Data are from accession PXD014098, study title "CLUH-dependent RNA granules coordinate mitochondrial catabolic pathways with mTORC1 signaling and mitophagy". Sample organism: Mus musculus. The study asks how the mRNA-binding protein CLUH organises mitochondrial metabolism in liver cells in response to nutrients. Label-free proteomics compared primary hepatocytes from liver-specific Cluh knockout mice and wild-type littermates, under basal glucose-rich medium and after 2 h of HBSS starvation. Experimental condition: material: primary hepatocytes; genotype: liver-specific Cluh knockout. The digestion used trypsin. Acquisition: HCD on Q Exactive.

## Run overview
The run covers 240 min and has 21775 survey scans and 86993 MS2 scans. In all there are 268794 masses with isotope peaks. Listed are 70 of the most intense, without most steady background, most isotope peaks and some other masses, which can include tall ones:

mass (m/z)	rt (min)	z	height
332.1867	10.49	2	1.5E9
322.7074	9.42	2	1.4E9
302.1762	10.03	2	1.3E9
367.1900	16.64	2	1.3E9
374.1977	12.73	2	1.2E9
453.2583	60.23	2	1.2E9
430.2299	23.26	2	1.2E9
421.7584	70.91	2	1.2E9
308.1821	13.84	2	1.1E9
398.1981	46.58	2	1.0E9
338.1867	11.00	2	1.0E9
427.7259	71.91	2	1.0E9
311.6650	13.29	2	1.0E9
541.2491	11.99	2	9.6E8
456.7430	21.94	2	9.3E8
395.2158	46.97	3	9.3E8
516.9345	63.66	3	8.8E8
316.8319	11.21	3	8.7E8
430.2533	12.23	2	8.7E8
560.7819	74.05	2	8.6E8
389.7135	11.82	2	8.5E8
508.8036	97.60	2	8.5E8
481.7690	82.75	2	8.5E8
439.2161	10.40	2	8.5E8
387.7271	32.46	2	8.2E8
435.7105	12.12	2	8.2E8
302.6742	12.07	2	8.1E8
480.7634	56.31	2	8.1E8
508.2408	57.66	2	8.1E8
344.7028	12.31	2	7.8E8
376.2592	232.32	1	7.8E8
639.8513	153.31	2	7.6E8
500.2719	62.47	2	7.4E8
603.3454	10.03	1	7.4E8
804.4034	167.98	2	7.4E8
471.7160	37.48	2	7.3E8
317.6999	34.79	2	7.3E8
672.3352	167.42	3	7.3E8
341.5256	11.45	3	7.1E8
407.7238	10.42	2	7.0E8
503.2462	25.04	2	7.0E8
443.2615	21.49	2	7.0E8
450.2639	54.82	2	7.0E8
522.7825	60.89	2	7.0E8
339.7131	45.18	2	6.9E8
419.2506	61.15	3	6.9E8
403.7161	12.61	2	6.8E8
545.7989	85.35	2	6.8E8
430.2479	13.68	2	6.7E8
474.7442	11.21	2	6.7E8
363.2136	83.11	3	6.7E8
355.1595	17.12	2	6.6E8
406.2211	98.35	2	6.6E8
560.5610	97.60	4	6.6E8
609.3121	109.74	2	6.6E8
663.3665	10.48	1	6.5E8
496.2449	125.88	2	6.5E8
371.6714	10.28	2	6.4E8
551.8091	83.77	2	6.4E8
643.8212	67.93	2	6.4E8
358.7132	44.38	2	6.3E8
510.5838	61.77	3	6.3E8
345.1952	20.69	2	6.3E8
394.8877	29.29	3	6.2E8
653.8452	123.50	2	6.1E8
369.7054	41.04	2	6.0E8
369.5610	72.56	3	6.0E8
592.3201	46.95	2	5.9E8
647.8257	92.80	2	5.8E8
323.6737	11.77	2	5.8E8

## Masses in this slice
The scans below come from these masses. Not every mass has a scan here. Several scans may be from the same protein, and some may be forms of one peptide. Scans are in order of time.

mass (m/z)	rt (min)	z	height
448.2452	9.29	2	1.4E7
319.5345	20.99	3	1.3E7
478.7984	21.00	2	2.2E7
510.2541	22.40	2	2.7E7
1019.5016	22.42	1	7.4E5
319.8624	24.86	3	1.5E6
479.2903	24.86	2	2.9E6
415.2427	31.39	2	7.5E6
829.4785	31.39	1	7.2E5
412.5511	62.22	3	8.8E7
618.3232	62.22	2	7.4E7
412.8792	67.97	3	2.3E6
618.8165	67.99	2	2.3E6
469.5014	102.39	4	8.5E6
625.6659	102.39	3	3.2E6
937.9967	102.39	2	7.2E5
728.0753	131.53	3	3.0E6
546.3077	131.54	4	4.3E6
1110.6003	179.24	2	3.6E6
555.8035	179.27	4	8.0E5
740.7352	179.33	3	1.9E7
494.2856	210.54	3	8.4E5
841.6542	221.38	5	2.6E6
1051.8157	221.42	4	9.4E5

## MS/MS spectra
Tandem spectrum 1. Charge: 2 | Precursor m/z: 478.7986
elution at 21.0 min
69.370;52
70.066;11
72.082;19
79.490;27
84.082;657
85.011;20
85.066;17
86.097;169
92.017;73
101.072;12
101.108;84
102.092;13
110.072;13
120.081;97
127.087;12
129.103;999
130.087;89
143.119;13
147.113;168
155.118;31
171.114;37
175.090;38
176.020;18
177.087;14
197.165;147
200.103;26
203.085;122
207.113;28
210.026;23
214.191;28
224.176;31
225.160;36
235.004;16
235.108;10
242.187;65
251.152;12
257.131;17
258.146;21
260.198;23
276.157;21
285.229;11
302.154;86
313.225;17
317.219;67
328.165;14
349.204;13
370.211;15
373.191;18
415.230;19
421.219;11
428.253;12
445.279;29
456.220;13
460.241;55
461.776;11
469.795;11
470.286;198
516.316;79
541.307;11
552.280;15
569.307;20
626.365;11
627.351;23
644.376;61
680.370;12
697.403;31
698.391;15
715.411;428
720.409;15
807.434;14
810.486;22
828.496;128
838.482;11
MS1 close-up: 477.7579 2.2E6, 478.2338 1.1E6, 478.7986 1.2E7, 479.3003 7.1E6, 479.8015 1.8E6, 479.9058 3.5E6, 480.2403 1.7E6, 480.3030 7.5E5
Peak assignments:
| m/z | ion |
|---|---|
| 129.103 | y1-H2O |
| 84.082 | Imm-K-NH3 |
| 715.411 | y7 |
| 470.286 | p-NH3++ |
| 86.097 | Imm-L/I |
| 147.113 | y1 |
| 828.496 | y8 |
| 130.087 | y1-NH3 |
| 101.108 | a1 |
| 516.316 | y5 |
| 317.219 | y3 |
| 242.187 | b2 |
| 644.376 | y6 |
| 225.160 | b2-NH3 |
| 697.403 | b7 |
| 224.176 | b2-H2O |
| 445.279 | y4 |
| 214.191 | a2 |
| 627.351 | y6-NH3 |
| 260.198 | y2 |
| 810.486 | b8 |
| 313.225 | b3 |
| 698.391 | y7-NH3 |
| 370.211 | int(AQGL) |
| 328.165 | int(QAQ) |
| 349.204 | b7++ |
| 680.370 | b7-NH3 |
| 428.253 | y4-NH3 |
| 101.072 | Imm-Q |
| 285.229 | a3 |
| 469.795 | p-H2O++ |
Candidate: KIAQAQGLK 99%
Source protein: Adenosine 5'-monophosphoramidase HINT2 (Hint2, Q9D0S9)

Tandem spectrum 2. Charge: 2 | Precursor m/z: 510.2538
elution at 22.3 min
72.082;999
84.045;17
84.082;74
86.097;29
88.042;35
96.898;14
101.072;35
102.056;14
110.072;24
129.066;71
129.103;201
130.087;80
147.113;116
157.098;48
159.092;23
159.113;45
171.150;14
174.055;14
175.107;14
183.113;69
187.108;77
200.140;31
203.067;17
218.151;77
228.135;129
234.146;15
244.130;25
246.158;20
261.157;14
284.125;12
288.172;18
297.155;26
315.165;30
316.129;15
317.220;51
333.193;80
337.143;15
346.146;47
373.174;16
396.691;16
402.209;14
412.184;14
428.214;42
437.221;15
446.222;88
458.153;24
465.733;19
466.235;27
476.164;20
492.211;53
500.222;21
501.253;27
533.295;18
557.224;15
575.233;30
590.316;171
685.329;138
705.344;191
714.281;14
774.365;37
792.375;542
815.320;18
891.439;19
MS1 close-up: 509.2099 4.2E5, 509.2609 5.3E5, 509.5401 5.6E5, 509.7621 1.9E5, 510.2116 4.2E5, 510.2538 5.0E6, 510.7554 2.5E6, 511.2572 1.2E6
Peak assignments:
| m/z | ion |
|---|---|
| 72.082 | Imm-V |
| 792.375 | y8 |
| 129.103 | y1-H2O |
| 705.344 | y7 |
| 590.316 | y6 |
| 228.135 | b3 |
| 147.113 | y1 |
| 446.222 | y9++ |
| 130.087 | y1-NH3 |
| 218.151 | y2 |
| 187.108 | int(VS) |
| 84.082 | Imm-K-NH3 |
| 129.066 | b2 |
| 317.220 | y3 |
| 157.098 | int(GV) |
| 159.113 | int(VS-CO) |
| 774.365 | y8-H2O |
| 101.072 | a2 |
| 200.140 | a3 |
| 315.165 | b4 |
| 501.253 | p-H2O++ |
| 297.155 | b4-H2O |
| 244.130 | int(GVS) |
| 465.733 | y10-H2O++ |
| 891.439 | y9 |
| 533.295 | y5 |
| 203.067 | int(SD) |
| 84.045 | Imm-E-H2O |
| 396.691 | y8++ |
| 373.174 | int(GSEV) |
| 437.221 | y9-H2O++ |
| 412.184 | b5-H2O |
| 102.056 | Imm-E |
Candidate: AGVSDGSEVAK 99%
Source protein: Adenosine 5'-monophosphoramidase HINT2 (Hint2, Q9D0S9)

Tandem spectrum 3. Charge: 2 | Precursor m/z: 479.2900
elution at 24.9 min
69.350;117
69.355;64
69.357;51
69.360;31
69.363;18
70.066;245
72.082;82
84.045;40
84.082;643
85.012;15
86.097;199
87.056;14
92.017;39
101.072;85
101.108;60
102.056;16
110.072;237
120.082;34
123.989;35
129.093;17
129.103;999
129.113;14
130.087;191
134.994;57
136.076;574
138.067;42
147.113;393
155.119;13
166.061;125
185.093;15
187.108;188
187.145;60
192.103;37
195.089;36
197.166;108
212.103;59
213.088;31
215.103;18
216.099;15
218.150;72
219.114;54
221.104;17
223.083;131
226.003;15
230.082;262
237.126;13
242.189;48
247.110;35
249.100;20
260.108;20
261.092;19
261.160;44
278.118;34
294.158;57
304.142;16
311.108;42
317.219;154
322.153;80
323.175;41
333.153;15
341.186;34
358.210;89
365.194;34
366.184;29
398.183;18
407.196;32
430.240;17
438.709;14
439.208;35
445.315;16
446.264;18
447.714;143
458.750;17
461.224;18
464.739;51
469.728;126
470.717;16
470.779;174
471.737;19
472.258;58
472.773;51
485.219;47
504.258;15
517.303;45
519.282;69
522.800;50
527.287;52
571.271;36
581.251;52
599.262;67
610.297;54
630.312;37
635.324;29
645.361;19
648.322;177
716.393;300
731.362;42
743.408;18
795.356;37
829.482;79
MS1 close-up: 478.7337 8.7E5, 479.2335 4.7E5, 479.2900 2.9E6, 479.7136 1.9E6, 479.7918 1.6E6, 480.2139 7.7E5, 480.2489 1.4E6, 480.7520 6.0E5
Compared with scan 1, the neutral mass is about 0.98 Da heavier. Shared peaks include scan 1's b2, y1 and y3. Shifted by that mass: scan 1's y4 to 446.264, y5 to 517.303, y6 to 645.361, y7 to 716.393, y8 to 829.482.
Peak assignments:
| m/z | ion |
|---|---|
| 129.103 | y1-H2O |
| 84.082 | Imm-K-NH3 |
| 147.113 | y1 |
| 716.393 | y7 |
| 86.097 | Imm-L/I |
| 130.087 | y1-NH3 |
| 470.779 | p-NH3++ |
| 317.219 | y3 |
| 101.072 | Imm-Q |
| 829.482 | y8 |
| 101.108 | a1 |
| 242.189 | b2 |
| 517.303 | y5 |
| 84.045 | Imm-Q-NH3 |
| 341.186 | b7-NH3++ |
| 645.361 | y6 |
| 446.264 | y4 |
Candidate: KIAQAQ[+0.9840]GLK 99%
Source protein: Adenosine 5'-monophosphoramidase HINT2 (Hint2, Q9D0S9)

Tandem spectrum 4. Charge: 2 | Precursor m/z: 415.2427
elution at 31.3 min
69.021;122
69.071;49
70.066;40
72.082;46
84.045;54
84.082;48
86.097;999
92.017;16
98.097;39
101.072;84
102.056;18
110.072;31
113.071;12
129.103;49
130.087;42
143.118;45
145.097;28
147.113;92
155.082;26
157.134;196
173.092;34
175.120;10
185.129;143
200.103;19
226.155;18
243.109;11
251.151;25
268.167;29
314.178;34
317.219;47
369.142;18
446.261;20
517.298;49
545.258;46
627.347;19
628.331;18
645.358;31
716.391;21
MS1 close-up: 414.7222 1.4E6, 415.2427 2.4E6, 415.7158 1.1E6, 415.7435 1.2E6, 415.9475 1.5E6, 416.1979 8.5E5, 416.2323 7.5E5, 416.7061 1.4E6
Against scan 3, this peptide measures about 128.09 Da lighter. The peaks in common include scan 3's y1, y3, y4, y5, y6 and y7.
Peak assignments:
| m/z | ion |
|---|---|
| 86.097 | Imm-L/I |
| 157.134 | a2 |
| 185.129 | b2 |
| 147.113 | y1 |
| 101.072 | Imm-Q |
| 84.045 | Imm-Q-NH3 |
| 517.298 | y5 |
| 129.103 | y1-H2O |
| 84.082 | Imm-K-NH3 |
| 317.219 | y3 |
| 130.087 | y1-NH3 |
| 645.358 | y6 |
| 716.391 | y7 |
| 446.261 | y4 |
| 200.103 | int(AQ) |
| 628.331 | y6-NH3 |
Candidate: IAQAQ[+0.9840]GLK 99%
Source protein: Adenosine 5'-monophosphoramidase HINT2 (Hint2, Q9D0S9)

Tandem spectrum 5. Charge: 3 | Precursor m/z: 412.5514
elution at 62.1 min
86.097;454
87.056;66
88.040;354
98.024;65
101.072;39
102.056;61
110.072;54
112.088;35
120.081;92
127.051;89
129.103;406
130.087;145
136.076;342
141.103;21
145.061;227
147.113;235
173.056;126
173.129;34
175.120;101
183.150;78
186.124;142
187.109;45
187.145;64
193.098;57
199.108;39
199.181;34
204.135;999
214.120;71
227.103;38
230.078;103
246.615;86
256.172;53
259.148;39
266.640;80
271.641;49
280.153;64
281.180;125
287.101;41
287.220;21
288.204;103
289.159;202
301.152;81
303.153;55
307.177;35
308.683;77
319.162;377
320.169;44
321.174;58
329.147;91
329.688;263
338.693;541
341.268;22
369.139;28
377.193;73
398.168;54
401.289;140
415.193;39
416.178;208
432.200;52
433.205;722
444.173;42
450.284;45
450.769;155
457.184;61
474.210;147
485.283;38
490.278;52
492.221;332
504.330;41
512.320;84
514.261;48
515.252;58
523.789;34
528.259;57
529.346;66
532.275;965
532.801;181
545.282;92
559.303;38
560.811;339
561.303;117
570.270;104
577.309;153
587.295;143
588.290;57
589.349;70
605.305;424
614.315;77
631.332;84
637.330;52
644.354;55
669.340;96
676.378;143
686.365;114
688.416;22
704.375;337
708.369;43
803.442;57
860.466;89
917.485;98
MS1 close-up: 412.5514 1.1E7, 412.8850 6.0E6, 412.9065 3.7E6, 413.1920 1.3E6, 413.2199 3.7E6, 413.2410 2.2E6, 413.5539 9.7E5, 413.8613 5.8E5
Peak assignments:
| m/z | ion |
|---|---|
| 204.135 | y2 |
| 532.275 | y5 |
| 433.205 | y4 |
| 86.097 | Imm-L/I |
| 605.305 | b5 |
| 129.103 | y1-H2O |
| 319.162 | y3 |
| 88.040 | a1 |
| 136.076 | Imm-Y |
| 560.811 | y10++ |
| 704.375 | b6 |
| 492.221 | b4 |
| 147.113 | y1 |
| 145.061 | a2 |
| 416.178 | y4-NH3 |
| 450.769 | y8++ |
| 577.309 | a5 |
| 474.210 | b4-H2O |
| 130.087 | y1-NH3 |
| 676.378 | a6 |
| 587.295 | b5-H2O |
| 186.124 | y2-H2O |
| 173.056 | b2 |
| 686.365 | b6-H2O |
| 230.078 | int(ND) |
| 917.485 | b8 |
| 329.147 | int(VND) |
| 246.615 | b4++ |
| 301.152 | y3-H2O |
| 266.640 | y5++ |
| 614.315 | y6-NH3 |
| 377.193 | int(GYR) |
| 214.120 | int(VN) |
| 87.056 | Imm-N |
| 515.252 | y5-NH3 |
| 803.442 | b7 |
| 303.153 | b5++ |
| 490.278 | int(GYRL) |
| 514.261 | y5-H2O |
| 187.109 | y2-NH3 |
| 287.101 | int(NDG) |
| 415.193 | y4-H2O |
| 112.088 | Imm-R-NH3 |
| 523.789 | y9-NH3++ |
Candidate: DGYRLVVNDGK 99%
Source protein: Adenosine 5'-monophosphoramidase HINT2 (Hint2, Q9D0S9)
Likely co-fragmented peptide: IIHESGAQILR, 3+, precursor 412.91. Ions: y1 175.120, y2 288.204, y3 401.289, y4 529.346, b6 637.330, b7 708.369

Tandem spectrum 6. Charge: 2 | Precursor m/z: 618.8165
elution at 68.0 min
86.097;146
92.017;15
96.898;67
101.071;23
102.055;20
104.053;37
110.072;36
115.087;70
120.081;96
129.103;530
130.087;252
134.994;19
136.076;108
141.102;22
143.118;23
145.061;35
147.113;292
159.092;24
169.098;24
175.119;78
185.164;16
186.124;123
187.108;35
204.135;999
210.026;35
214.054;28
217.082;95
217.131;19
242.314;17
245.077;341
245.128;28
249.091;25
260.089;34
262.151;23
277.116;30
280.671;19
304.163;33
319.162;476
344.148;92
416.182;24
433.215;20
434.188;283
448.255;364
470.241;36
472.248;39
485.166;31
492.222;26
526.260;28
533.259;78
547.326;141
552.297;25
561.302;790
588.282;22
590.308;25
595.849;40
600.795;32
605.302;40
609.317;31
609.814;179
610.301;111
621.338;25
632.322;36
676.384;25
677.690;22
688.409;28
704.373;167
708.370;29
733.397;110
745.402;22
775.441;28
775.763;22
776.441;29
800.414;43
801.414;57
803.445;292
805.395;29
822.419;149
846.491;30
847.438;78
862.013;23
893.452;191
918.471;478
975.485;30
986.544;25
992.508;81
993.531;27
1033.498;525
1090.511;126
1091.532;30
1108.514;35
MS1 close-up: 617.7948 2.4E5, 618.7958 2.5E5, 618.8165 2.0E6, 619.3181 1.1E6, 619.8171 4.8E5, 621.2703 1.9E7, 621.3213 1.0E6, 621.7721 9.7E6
Compared with scan 5, this peptide measures about 0.99 Da heavier. Shared peaks include scan 5's b4, b5, b6, b7, y1, y2 and y3. Shifted by that mass, divided by the ion's charge: that scan's b8 to 918.471, y4 to 434.188, y5 to 533.259, y10++ to 561.302.
Peak assignments:
| m/z | ion |
|---|---|
| 204.135 | y2 |
| 561.302 | y10++ |
| 129.103 | y1-H2O |
| 1033.498 | b9 |
| 918.471 | b8 |
| 319.162 | y3 |
| 147.113 | y1 |
| 803.445 | b7 |
| 434.188 | y4 |
| 130.087 | y1-NH3 |
| 609.814 | p-H2O++ |
| 704.373 | b6 |
| 86.097 | Imm-L/I |
| 1090.511 | b10 |
| 186.124 | y2-H2O |
| 610.301 | p-NH3++ |
| 136.076 | Imm-Y |
| 533.259 | y5 |
| 605.302 | b5 |
| 632.322 | y6 |
| 187.108 | y2-NH3 |
| 145.061 | a2 |
| 492.222 | b4 |
| 676.384 | a6 |
| 552.297 | y10-H2O++ |
| 416.182 | y4-H2O |
| 588.282 | b5-NH3 |
| 745.402 | y7 |
Candidate: DGYRLVVN[+0.9840]DGK 99%
Source protein: Adenosine 5'-monophosphoramidase HINT2 (Hint2, Q9D0S9)

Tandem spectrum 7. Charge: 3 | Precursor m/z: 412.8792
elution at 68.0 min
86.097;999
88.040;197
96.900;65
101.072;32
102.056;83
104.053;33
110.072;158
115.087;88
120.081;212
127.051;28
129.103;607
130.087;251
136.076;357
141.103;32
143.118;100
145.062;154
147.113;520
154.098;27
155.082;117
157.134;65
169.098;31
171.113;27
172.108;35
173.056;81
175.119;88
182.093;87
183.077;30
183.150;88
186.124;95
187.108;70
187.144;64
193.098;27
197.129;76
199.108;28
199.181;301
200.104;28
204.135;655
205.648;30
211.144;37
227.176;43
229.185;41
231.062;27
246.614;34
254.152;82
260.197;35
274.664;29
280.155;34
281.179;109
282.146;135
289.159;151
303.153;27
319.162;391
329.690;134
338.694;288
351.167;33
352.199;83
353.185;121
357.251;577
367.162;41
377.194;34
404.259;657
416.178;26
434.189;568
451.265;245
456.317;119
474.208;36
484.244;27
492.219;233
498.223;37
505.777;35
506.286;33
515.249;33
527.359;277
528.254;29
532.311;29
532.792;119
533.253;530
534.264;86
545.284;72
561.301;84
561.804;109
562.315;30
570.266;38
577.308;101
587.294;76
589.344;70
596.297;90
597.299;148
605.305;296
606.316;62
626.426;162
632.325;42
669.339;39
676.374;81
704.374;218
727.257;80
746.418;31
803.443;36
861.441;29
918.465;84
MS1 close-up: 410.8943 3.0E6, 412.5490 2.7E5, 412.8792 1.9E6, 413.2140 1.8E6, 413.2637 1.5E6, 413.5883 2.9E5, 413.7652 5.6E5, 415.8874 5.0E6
The same neutral mass as scan 6, in a different charge state and at about the same time. Shared peaks include scan 6's b8, y1, y2, y3, y4, y5, y6 and y10++.
Peak assignments:
| m/z | ion |
|---|---|
| 86.097 | Imm-L/I |
| 204.135 | y2 |
| 129.103 | y1-H2O |
| 434.189 | y4 |
| 533.253 | y5 |
| 147.113 | y1 |
| 319.162 | y3 |
| 136.076 | Imm-Y |
| 605.305 | b5 |
| 130.087 | y1-NH3 |
| 451.265 | y8++ |
| 492.219 | b4 |
| 704.374 | b6 |
| 88.040 | a1 |
| 145.062 | a2 |
| 532.792 | y9++ |
| 561.804 | y10++ isotope |
| 577.308 | a5 |
| 186.124 | y2-H2O |
| 918.465 | b8 |
| 561.301 | y10++ |
| 173.056 | b2 |
| 676.374 | a6 |
| 587.294 | b5-H2O |
| 187.108 | y2-NH3 |
| 632.325 | y6 |
| 474.208 | b4-H2O |
| 803.443 | b7 |
| 246.614 | b4++ |
| 377.194 | int(GYR) |
| 515.249 | y5-H2O |
| 303.153 | b5++ |
| 231.062 | int(N[+0.9840]D) |
| 416.178 | y4-H2O |
Candidate: DGYRLVVN[+0.9840]DGK 99%
Source protein: Adenosine 5'-monophosphoramidase HINT2 (Hint2, Q9D0S9)

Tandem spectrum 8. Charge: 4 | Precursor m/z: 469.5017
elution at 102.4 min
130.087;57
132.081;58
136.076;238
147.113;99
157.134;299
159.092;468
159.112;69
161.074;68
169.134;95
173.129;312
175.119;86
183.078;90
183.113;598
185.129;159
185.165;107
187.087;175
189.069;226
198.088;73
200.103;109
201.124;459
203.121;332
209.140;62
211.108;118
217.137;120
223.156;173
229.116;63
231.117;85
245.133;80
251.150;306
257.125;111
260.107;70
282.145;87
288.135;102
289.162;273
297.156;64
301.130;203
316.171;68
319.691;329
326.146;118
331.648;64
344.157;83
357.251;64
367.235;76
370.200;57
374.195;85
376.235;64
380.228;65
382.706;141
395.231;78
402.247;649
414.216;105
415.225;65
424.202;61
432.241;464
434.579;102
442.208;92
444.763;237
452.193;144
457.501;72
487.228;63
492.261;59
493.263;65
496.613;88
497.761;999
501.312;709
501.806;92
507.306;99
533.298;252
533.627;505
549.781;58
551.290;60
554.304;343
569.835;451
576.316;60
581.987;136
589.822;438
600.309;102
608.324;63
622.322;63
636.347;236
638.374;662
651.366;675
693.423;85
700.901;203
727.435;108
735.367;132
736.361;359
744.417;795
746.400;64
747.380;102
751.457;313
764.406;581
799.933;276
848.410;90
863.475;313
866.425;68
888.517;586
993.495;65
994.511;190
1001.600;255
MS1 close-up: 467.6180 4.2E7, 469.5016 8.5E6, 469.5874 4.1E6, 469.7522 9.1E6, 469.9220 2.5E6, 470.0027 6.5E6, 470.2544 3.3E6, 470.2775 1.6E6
Peak assignments:
| m/z | ion |
|---|---|
| 744.417 | y13++ |
| 501.312 | y5 |
| 651.366 | y11++ |
| 638.374 | y6 |
| 402.247 | y4 |
| 888.517 | y8 |
| 569.835 | y10++ |
| 319.691 | y6++ |
| 751.457 | y7 |
| 863.475 | y16-H2O++ |
| 799.933 | y14-NH3++ |
| 289.162 | y3 |
| 1001.600 | y9 |
| 136.076 | Imm-Y |
| 444.763 | y8++ |
| 189.069 | b2 |
| 700.901 | y12++ |
| 581.987 | y16+++ |
| 257.125 | int(GAQ) |
| 414.216 | int(YHL) |
| 434.579 | y11+++ |
| 496.613 | y13+++ |
| 175.119 | y1 |
| 344.157 | int(GAQS) |
| 260.107 | b3 |
| 161.074 | a2 |
| 380.228 | y10+++ |
| 376.235 | y7++ |
| 487.228 | int(SVYH) |
Candidate: MGAQSVYHLHIHVLGGR 99%
Source protein: Adenosine 5'-monophosphoramidase HINT2 (Hint2, Q9D0S9)
Likely co-fragmented peptide: EVALMVQERFGK, 3+, precursor 469.59. Ions: y1 147.113, y4 507.306, y5 636.347, y6 764.406, y8 994.511

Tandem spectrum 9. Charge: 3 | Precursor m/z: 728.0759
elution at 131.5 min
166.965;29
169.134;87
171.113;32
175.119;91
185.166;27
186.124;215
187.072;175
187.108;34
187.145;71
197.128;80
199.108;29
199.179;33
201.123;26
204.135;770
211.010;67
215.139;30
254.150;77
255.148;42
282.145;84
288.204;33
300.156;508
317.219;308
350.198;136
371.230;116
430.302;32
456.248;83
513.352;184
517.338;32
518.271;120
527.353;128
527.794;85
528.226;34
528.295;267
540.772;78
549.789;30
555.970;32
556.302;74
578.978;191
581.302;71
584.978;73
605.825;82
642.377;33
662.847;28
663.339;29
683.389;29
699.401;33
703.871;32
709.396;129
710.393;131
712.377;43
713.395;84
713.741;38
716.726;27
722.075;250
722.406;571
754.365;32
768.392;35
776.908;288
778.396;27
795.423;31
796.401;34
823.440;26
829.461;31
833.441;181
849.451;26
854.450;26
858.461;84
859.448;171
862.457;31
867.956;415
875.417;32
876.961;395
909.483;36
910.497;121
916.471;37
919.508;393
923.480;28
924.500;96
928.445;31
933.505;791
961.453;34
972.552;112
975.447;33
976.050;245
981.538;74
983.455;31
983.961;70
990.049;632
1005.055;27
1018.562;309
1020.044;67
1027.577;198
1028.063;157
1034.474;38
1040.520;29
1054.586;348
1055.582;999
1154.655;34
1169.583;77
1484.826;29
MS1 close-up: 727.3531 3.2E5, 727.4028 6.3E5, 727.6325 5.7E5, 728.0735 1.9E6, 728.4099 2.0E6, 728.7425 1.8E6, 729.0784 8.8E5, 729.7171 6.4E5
Peak assignments:
| m/z | ion |
|---|---|
| 933.505 | b16++ |
| 204.135 | y2 |
| 990.049 | b17++ |
| 722.406 | p-NH3+++ |
| 867.956 | b15-H2O++ |
| 876.961 | b15++ |
| 1054.586 | y18-NH3++ |
| 1018.562 | b18++ |
| 317.219 | y3 |
| 776.908 | b13++ |
| 722.075 | p-H2O+++ |
| 186.124 | y2-H2O |
| 833.441 | b14++ |
| 350.198 | b6++ |
| 371.230 | y7-H2O++ |
| 924.500 | b16-H2O++ |
| 456.248 | int(INVE) |
| 605.825 | b10++ |
| 197.128 | int(TL-H2O) |
| 540.772 | b9-NH3++ |
| 254.150 | b3-H2O |
| 981.538 | b17-NH3++ |
| 187.145 | int(TL-CO) |
| 712.377 | b12++ |
| 768.392 | b13-NH3++ |
| 187.108 | y2-NH3 |
| 699.401 | b6 |
| 430.302 | y4 |
| 517.338 | y5 |
| 703.871 | b12-NH3++ |
| 171.113 | int(LG) |
| 215.139 | int(TL) |
| 662.847 | b11++ |
| 201.123 | int(LS) |
Candidate: GTLRRDFNHINVELSLLGK 99%
Source protein: Large ribosomal subunit protein uL6 (Rpl9, P51410)

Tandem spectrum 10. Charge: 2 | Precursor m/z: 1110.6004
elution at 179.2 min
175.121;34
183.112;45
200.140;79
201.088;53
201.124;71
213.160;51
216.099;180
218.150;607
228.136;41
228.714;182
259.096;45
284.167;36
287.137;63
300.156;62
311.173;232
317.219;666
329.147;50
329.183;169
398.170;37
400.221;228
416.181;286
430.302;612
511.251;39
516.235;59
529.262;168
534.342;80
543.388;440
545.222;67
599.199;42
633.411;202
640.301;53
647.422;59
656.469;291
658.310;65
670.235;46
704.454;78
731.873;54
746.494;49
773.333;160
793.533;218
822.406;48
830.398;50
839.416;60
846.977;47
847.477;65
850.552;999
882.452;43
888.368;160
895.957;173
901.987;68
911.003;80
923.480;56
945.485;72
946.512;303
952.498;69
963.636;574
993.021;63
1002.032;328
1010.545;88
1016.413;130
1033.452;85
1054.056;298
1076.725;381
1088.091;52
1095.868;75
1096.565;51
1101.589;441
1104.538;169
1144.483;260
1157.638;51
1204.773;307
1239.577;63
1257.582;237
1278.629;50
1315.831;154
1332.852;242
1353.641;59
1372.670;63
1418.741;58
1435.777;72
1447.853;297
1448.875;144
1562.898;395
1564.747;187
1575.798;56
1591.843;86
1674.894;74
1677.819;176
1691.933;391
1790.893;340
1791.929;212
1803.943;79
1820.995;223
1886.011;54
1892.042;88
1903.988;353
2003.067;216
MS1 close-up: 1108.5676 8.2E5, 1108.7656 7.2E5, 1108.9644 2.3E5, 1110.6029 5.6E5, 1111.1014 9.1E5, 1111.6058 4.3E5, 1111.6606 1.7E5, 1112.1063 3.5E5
Peak assignments:
| m/z | ion |
|---|---|
| 850.552 | y8 |
| 317.219 | y3 |
| 430.302 | y4 |
| 218.150 | y2 |
| 963.636 | y9 |
| 1101.589 | p-H2O++ |
| 543.388 | y5 |
| 1562.898 | y14 |
| 1691.933 | y15 |
| 1076.725 | y10 |
| 1903.988 | b17 |
| 1790.893 | b16 |
| 1002.032 | b18++ |
| 1204.773 | y11 |
| 946.512 | y17++ |
| 1054.056 | y19++ |
| 1447.853 | y13 |
| 656.469 | y6 |
| 416.181 | int(SQAE) |
| 1144.483 | b10 |
| 1332.852 | y12 |
| 1257.582 | b11 |
| 311.173 | b3-H2O |
| 400.221 | b4 |
| 1820.995 | y16 |
| 793.533 | y7 |
| 2003.067 | b18 |
| 1564.747 | b14 |
| 216.099 | int(SQ) |
| 1677.819 | b15 |
| 895.957 | b16++ |
| 329.183 | b3 |
| 529.262 | b5 |
| 888.368 | b8 |
| 773.333 | b7 |
| 1315.831 | y12-NH3 |
| 1016.413 | b9 |
| 1010.545 | y18++ |
| 1892.042 | y17 |
| 911.003 | y16++ |
| 1803.943 | y16-NH3 |
| 200.140 | y2-H2O |
| 1674.894 | y15-NH3 |
| 201.124 | b2 |
| 952.498 | b17++ |
| 901.987 | y16-H2O++ |
| 658.310 | b6 |
| 1239.577 | b11-H2O |
| 993.021 | b18-H2O++ |
| 287.137 | int(SQA) |
| 839.416 | b15++ |
| 1353.641 | b12-NH3 |
| 1886.011 | b17-H2O |
| 640.301 | b6-H2O |
| 201.088 | int(AE) |
| 213.160 | int(LV) |
| 329.147 | int(QAE) |
| 830.398 | b15-H2O++ |
| 183.112 | b2-H2O |
| 259.096 | int(EE) |
| 511.251 | b5-H2O |
Candidate: ISQAEEDDQQLLGHLLLVAK 99%
Source protein: Adenosine 5'-monophosphoramidase HINT2 (Hint2, Q9D0S9)

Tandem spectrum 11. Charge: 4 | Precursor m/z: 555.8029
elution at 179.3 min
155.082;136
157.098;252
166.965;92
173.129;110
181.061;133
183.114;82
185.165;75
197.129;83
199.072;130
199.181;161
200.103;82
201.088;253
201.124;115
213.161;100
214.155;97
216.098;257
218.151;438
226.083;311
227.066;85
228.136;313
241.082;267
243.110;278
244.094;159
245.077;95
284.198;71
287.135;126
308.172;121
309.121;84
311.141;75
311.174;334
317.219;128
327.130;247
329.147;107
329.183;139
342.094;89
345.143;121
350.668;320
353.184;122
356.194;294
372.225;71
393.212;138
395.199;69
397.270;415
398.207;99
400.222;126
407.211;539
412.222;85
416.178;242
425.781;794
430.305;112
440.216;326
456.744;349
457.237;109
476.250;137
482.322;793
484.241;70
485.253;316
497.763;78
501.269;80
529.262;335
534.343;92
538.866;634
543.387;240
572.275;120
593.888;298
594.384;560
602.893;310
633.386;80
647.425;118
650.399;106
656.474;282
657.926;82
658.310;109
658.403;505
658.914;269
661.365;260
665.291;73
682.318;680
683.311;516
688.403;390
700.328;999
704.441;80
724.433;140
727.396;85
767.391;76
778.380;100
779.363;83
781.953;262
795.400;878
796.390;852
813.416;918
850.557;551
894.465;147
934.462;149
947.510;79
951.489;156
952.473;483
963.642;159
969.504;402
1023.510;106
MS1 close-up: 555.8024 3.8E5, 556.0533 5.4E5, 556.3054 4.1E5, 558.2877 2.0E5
Same neutral mass as scan 10, in a different charge state and at about the same time. Recurring here: scan 10's b6, y2, y3, y4, y5, y6, y8 and y9.
Peak assignments:
| m/z | ion |
|---|---|
| 425.781 | y8++ |
| 482.322 | y9++ |
| 538.866 | y10++ |
| 594.384 | y11-NH3++ |
| 850.557 | y8 |
| 658.403 | y12-NH3++ |
| 218.151 | y2 |
| 397.270 | y7++ |
| 529.262 | b5 |
| 311.174 | b3-H2O |
| 602.893 | y11++ |
| 656.474 | y6 |
| 781.953 | y14++ |
| 416.178 | int(SQAE) |
| 543.387 | y5 |
| 963.642 | y9 |
| 724.433 | y13++ |
| 329.183 | b3 |
| 317.219 | y3 |
| 287.135 | int(SQA) |
| 400.222 | b4 |
| 308.172 | int(LGH) |
| 201.124 | b2 |
| 430.305 | y4 |
| 173.129 | a2 |
| 658.310 | b6 |
| 329.147 | int(QAE) |
| 183.114 | b2-H2O |
| 501.269 | a5 |
| 372.225 | a4 |
| 284.198 | int(LLG) |
Candidate: ISQAEEDDQQLLGHLLLVAK 99%
Source protein: Adenosine 5'-monophosphoramidase HINT2 (Hint2, Q9D0S9)

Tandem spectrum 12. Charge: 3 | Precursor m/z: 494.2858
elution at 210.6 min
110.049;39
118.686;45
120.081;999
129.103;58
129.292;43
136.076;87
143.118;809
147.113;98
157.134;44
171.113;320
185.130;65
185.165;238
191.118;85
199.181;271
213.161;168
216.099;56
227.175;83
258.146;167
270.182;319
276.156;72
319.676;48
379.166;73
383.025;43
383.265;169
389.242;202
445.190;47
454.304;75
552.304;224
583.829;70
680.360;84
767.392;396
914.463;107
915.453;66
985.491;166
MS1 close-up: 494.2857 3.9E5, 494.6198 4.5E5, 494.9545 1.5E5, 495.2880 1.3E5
Peak assignments: no assignments
Candidate: unknown

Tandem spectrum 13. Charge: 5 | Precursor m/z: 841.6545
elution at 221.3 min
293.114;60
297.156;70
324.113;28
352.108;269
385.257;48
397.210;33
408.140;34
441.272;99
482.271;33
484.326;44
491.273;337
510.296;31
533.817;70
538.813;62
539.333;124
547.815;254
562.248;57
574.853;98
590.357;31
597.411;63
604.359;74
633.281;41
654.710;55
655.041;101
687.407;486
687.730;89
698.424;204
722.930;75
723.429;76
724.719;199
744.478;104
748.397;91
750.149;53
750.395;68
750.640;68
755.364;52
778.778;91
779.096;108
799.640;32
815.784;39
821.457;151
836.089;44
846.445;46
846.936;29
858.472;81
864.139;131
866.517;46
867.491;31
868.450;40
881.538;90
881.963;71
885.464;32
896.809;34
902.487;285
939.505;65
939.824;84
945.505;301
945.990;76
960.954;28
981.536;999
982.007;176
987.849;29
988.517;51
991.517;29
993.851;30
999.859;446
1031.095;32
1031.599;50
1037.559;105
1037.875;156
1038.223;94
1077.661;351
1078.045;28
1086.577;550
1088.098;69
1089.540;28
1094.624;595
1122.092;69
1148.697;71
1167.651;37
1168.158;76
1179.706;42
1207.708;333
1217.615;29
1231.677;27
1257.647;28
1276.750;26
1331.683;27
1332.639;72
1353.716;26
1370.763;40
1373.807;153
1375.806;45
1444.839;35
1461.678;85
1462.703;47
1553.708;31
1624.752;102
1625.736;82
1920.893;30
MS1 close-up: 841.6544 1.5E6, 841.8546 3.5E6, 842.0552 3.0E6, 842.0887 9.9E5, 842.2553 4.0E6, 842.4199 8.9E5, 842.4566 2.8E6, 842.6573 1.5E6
Peak assignments:
| m/z | ion |
|---|---|
| 981.536 | b9 |
| 1094.624 | b10 |
| 687.407 | y12++ |
| 999.859 | y25+++ |
| 1077.661 | y9 |
| 491.273 | b9++ |
| 1207.708 | b11 |
| 945.505 | y24+++ |
| 902.487 | y23+++ |
| 547.815 | b10++ |
| 698.424 | b6 |
| 1373.807 | y12 |
| 821.457 | y21+++ |
| 864.139 | y22+++ |
| 539.333 | y9++ |
| 1037.559 | y26+++ |
| 744.478 | y6 |
| 655.041 | y17+++ isotope |
| 441.272 | y7++ |
| 574.853 | y10++ |
| 778.778 | y20+++ |
| 881.538 | y7 |
| 687.730 | y18+++ |
| 1168.158 | y20++ isotope |
| 723.429 | y13++ isotope |
| 722.930 | y13++ |
| 604.359 | b11++ |
| 1148.697 | y10 |
| 297.156 | int(APQ) |
| 597.411 | y5 |
| 538.813 | b10-H2O++ |
| 293.114 | int(YE) |
| 654.710 | y17+++ |
| 1031.599 | y18++ isotope |
| 385.257 | y3 |
| 866.517 | b8 |
| 484.326 | y4 |
| 1179.706 | a11 |
| 1370.763 | b12 |
| 1167.651 | y20++ |
| 1444.839 | y13 |
| 408.140 | int(YED) |
| 482.271 | b9-H2O++ |
| 397.210 | int(LPAD) |
| 1031.095 | y18++ |
| 510.296 | int(PADIL) |
| 1231.677 | y21++ |
| 1276.750 | y11 |
Candidate: ILDRSLPADILYEDQQC[+57.0215]LVFRDVAPQAPVHFLVIPR 99%
Source protein: Adenosine 5'-monophosphoramidase HINT2 (Hint2, Q9D0S9)

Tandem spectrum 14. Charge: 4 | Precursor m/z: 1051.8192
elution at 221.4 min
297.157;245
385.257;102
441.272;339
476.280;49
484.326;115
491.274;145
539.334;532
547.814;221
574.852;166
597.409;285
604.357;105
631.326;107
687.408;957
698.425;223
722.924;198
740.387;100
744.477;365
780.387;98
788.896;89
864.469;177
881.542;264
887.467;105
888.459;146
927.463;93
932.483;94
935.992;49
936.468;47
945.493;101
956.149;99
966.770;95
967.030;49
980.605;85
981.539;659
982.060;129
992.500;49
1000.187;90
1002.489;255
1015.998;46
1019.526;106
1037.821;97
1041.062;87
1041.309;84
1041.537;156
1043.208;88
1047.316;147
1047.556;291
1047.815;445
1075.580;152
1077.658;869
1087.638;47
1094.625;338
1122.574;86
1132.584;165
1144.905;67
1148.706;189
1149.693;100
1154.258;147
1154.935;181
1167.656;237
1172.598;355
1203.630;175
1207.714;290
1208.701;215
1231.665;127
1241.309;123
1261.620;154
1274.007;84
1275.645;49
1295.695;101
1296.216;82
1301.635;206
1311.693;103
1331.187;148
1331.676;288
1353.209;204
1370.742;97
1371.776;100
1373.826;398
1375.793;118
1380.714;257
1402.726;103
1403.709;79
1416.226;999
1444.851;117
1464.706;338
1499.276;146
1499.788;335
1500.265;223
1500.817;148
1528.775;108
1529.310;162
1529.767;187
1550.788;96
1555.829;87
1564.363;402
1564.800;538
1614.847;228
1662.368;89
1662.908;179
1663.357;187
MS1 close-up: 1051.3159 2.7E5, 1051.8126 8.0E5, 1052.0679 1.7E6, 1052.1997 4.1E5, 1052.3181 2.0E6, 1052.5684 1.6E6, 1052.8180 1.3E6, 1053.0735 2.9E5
The same neutral mass as scan 13, at another charge and at about the same time. Recurring here: that scan's y10++, y12, y12++, y13, y13++, y20++, y21++ and y24+++.
Peak assignments:
| m/z | ion |
|---|---|
| 1416.226 | b24++ |
| 687.408 | y12++ |
| 1077.658 | y9 |
| 981.539 | b9 |
| 539.334 | y9++ |
| 1047.815 | p-NH3++++ isotope |
| 1373.826 | y12 |
| 744.477 | y6 |
| 441.272 | y7++ |
| 1094.625 | b10 |
| 1499.788 | b13 |
| 1047.556 | p-NH3++++ |
| 1207.714 | b11 |
| 597.409 | y5 |
| 881.542 | y7 |
| 1380.714 | b23++ |
| 297.157 | int(APQ) |
| 1167.656 | y20++ |
| 1614.847 | b14 |
| 698.425 | b6 |
| 547.814 | b10++ |
| 1353.209 | y23++ |
| 722.924 | y13++ |
| 1148.706 | y10 |
| 574.852 | y10++ |
| 1331.187 | b22++ |
| 1154.258 | b30+++ |
| 1047.316 | p-H2O++++ |
| 1499.276 | y25++ |
| 491.274 | b9++ |
| 1231.665 | y21++ |
| 1444.851 | y13 |
| 484.326 | y4 |
| 1528.775 | b26++ |
| 1019.526 | b26+++ |
| 604.357 | b11++ |
| 1311.693 | b34+++ |
| 385.257 | y3 |
| 945.493 | y24+++ |
| 1295.695 | y22++ |
| 1370.742 | b12 |
| 927.463 | b16-NH3++ |
| 1662.368 | b29++ |
| 1043.208 | b27+++ |
| 1555.829 | y26++ |
| 980.605 | y8 |
| 1274.007 | b33+++ |
| 935.992 | b16++ |
| 1087.638 | y19++ |
| 1015.998 | b17++ |
Candidate: ILDRSLPADILYEDQQC[+57.0215]LVFRDVAPQAPVHFLVIPR 99%
Source protein: Adenosine 5'-monophosphoramidase HINT2 (Hint2, Q9D0S9)

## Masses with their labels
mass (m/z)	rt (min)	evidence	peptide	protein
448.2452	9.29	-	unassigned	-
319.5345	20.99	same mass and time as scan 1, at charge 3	KIAQAQGLK	Hint2
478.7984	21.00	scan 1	KIAQAQGLK	Hint2
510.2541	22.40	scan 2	AGVSDGSEVAK	Hint2
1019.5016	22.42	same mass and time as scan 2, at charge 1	AGVSDGSEVAK	Hint2
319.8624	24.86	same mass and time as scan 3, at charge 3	KIAQAQ[+0.9840]GLK	Hint2
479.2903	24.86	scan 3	KIAQAQ[+0.9840]GLK	Hint2
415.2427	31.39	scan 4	IAQAQ[+0.9840]GLK	Hint2
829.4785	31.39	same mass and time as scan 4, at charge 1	IAQAQ[+0.9840]GLK	Hint2
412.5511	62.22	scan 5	DGYRLVVNDGK	Hint2
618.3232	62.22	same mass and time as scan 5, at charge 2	DGYRLVVNDGK	Hint2
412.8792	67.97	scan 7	DGYRLVVN[+0.9840]DGK	Hint2
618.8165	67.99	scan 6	DGYRLVVN[+0.9840]DGK	Hint2
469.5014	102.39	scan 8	MGAQSVYHLHIHVLGGR	Hint2
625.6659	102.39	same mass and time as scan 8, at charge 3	MGAQSVYHLHIHVLGGR	Hint2
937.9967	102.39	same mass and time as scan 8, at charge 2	MGAQSVYHLHIHVLGGR	Hint2
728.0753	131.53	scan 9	GTLRRDFNHINVELSLLGK	Rpl9
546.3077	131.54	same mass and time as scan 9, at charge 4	GTLRRDFNHINVELSLLGK	Rpl9
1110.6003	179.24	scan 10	ISQAEEDDQQLLGHLLLVAK	Hint2
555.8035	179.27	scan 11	ISQAEEDDQQLLGHLLLVAK	Hint2
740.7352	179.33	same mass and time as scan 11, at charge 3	ISQAEEDDQQLLGHLLLVAK	Hint2
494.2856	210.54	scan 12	unassigned	-
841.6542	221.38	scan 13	ILDRSLPADILYEDQQC[+57.0215]LVFRDVAPQAPVHFLVIPR	Hint2
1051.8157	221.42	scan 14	ILDRSLPADILYEDQQC[+57.0215]LVFRDVAPQAPVHFLVIPR	Hint2

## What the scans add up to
- Scans 1, 2, 3, 4, 5, 6, 7, 8, 10, 11, 13 and 14: 7 peptides of Adenosine 5'-monophosphoramidase HINT2 (Hint2, Q9D0S9). These scans cover residues 32-42, 59-94 and 100-156 of its 163 residues.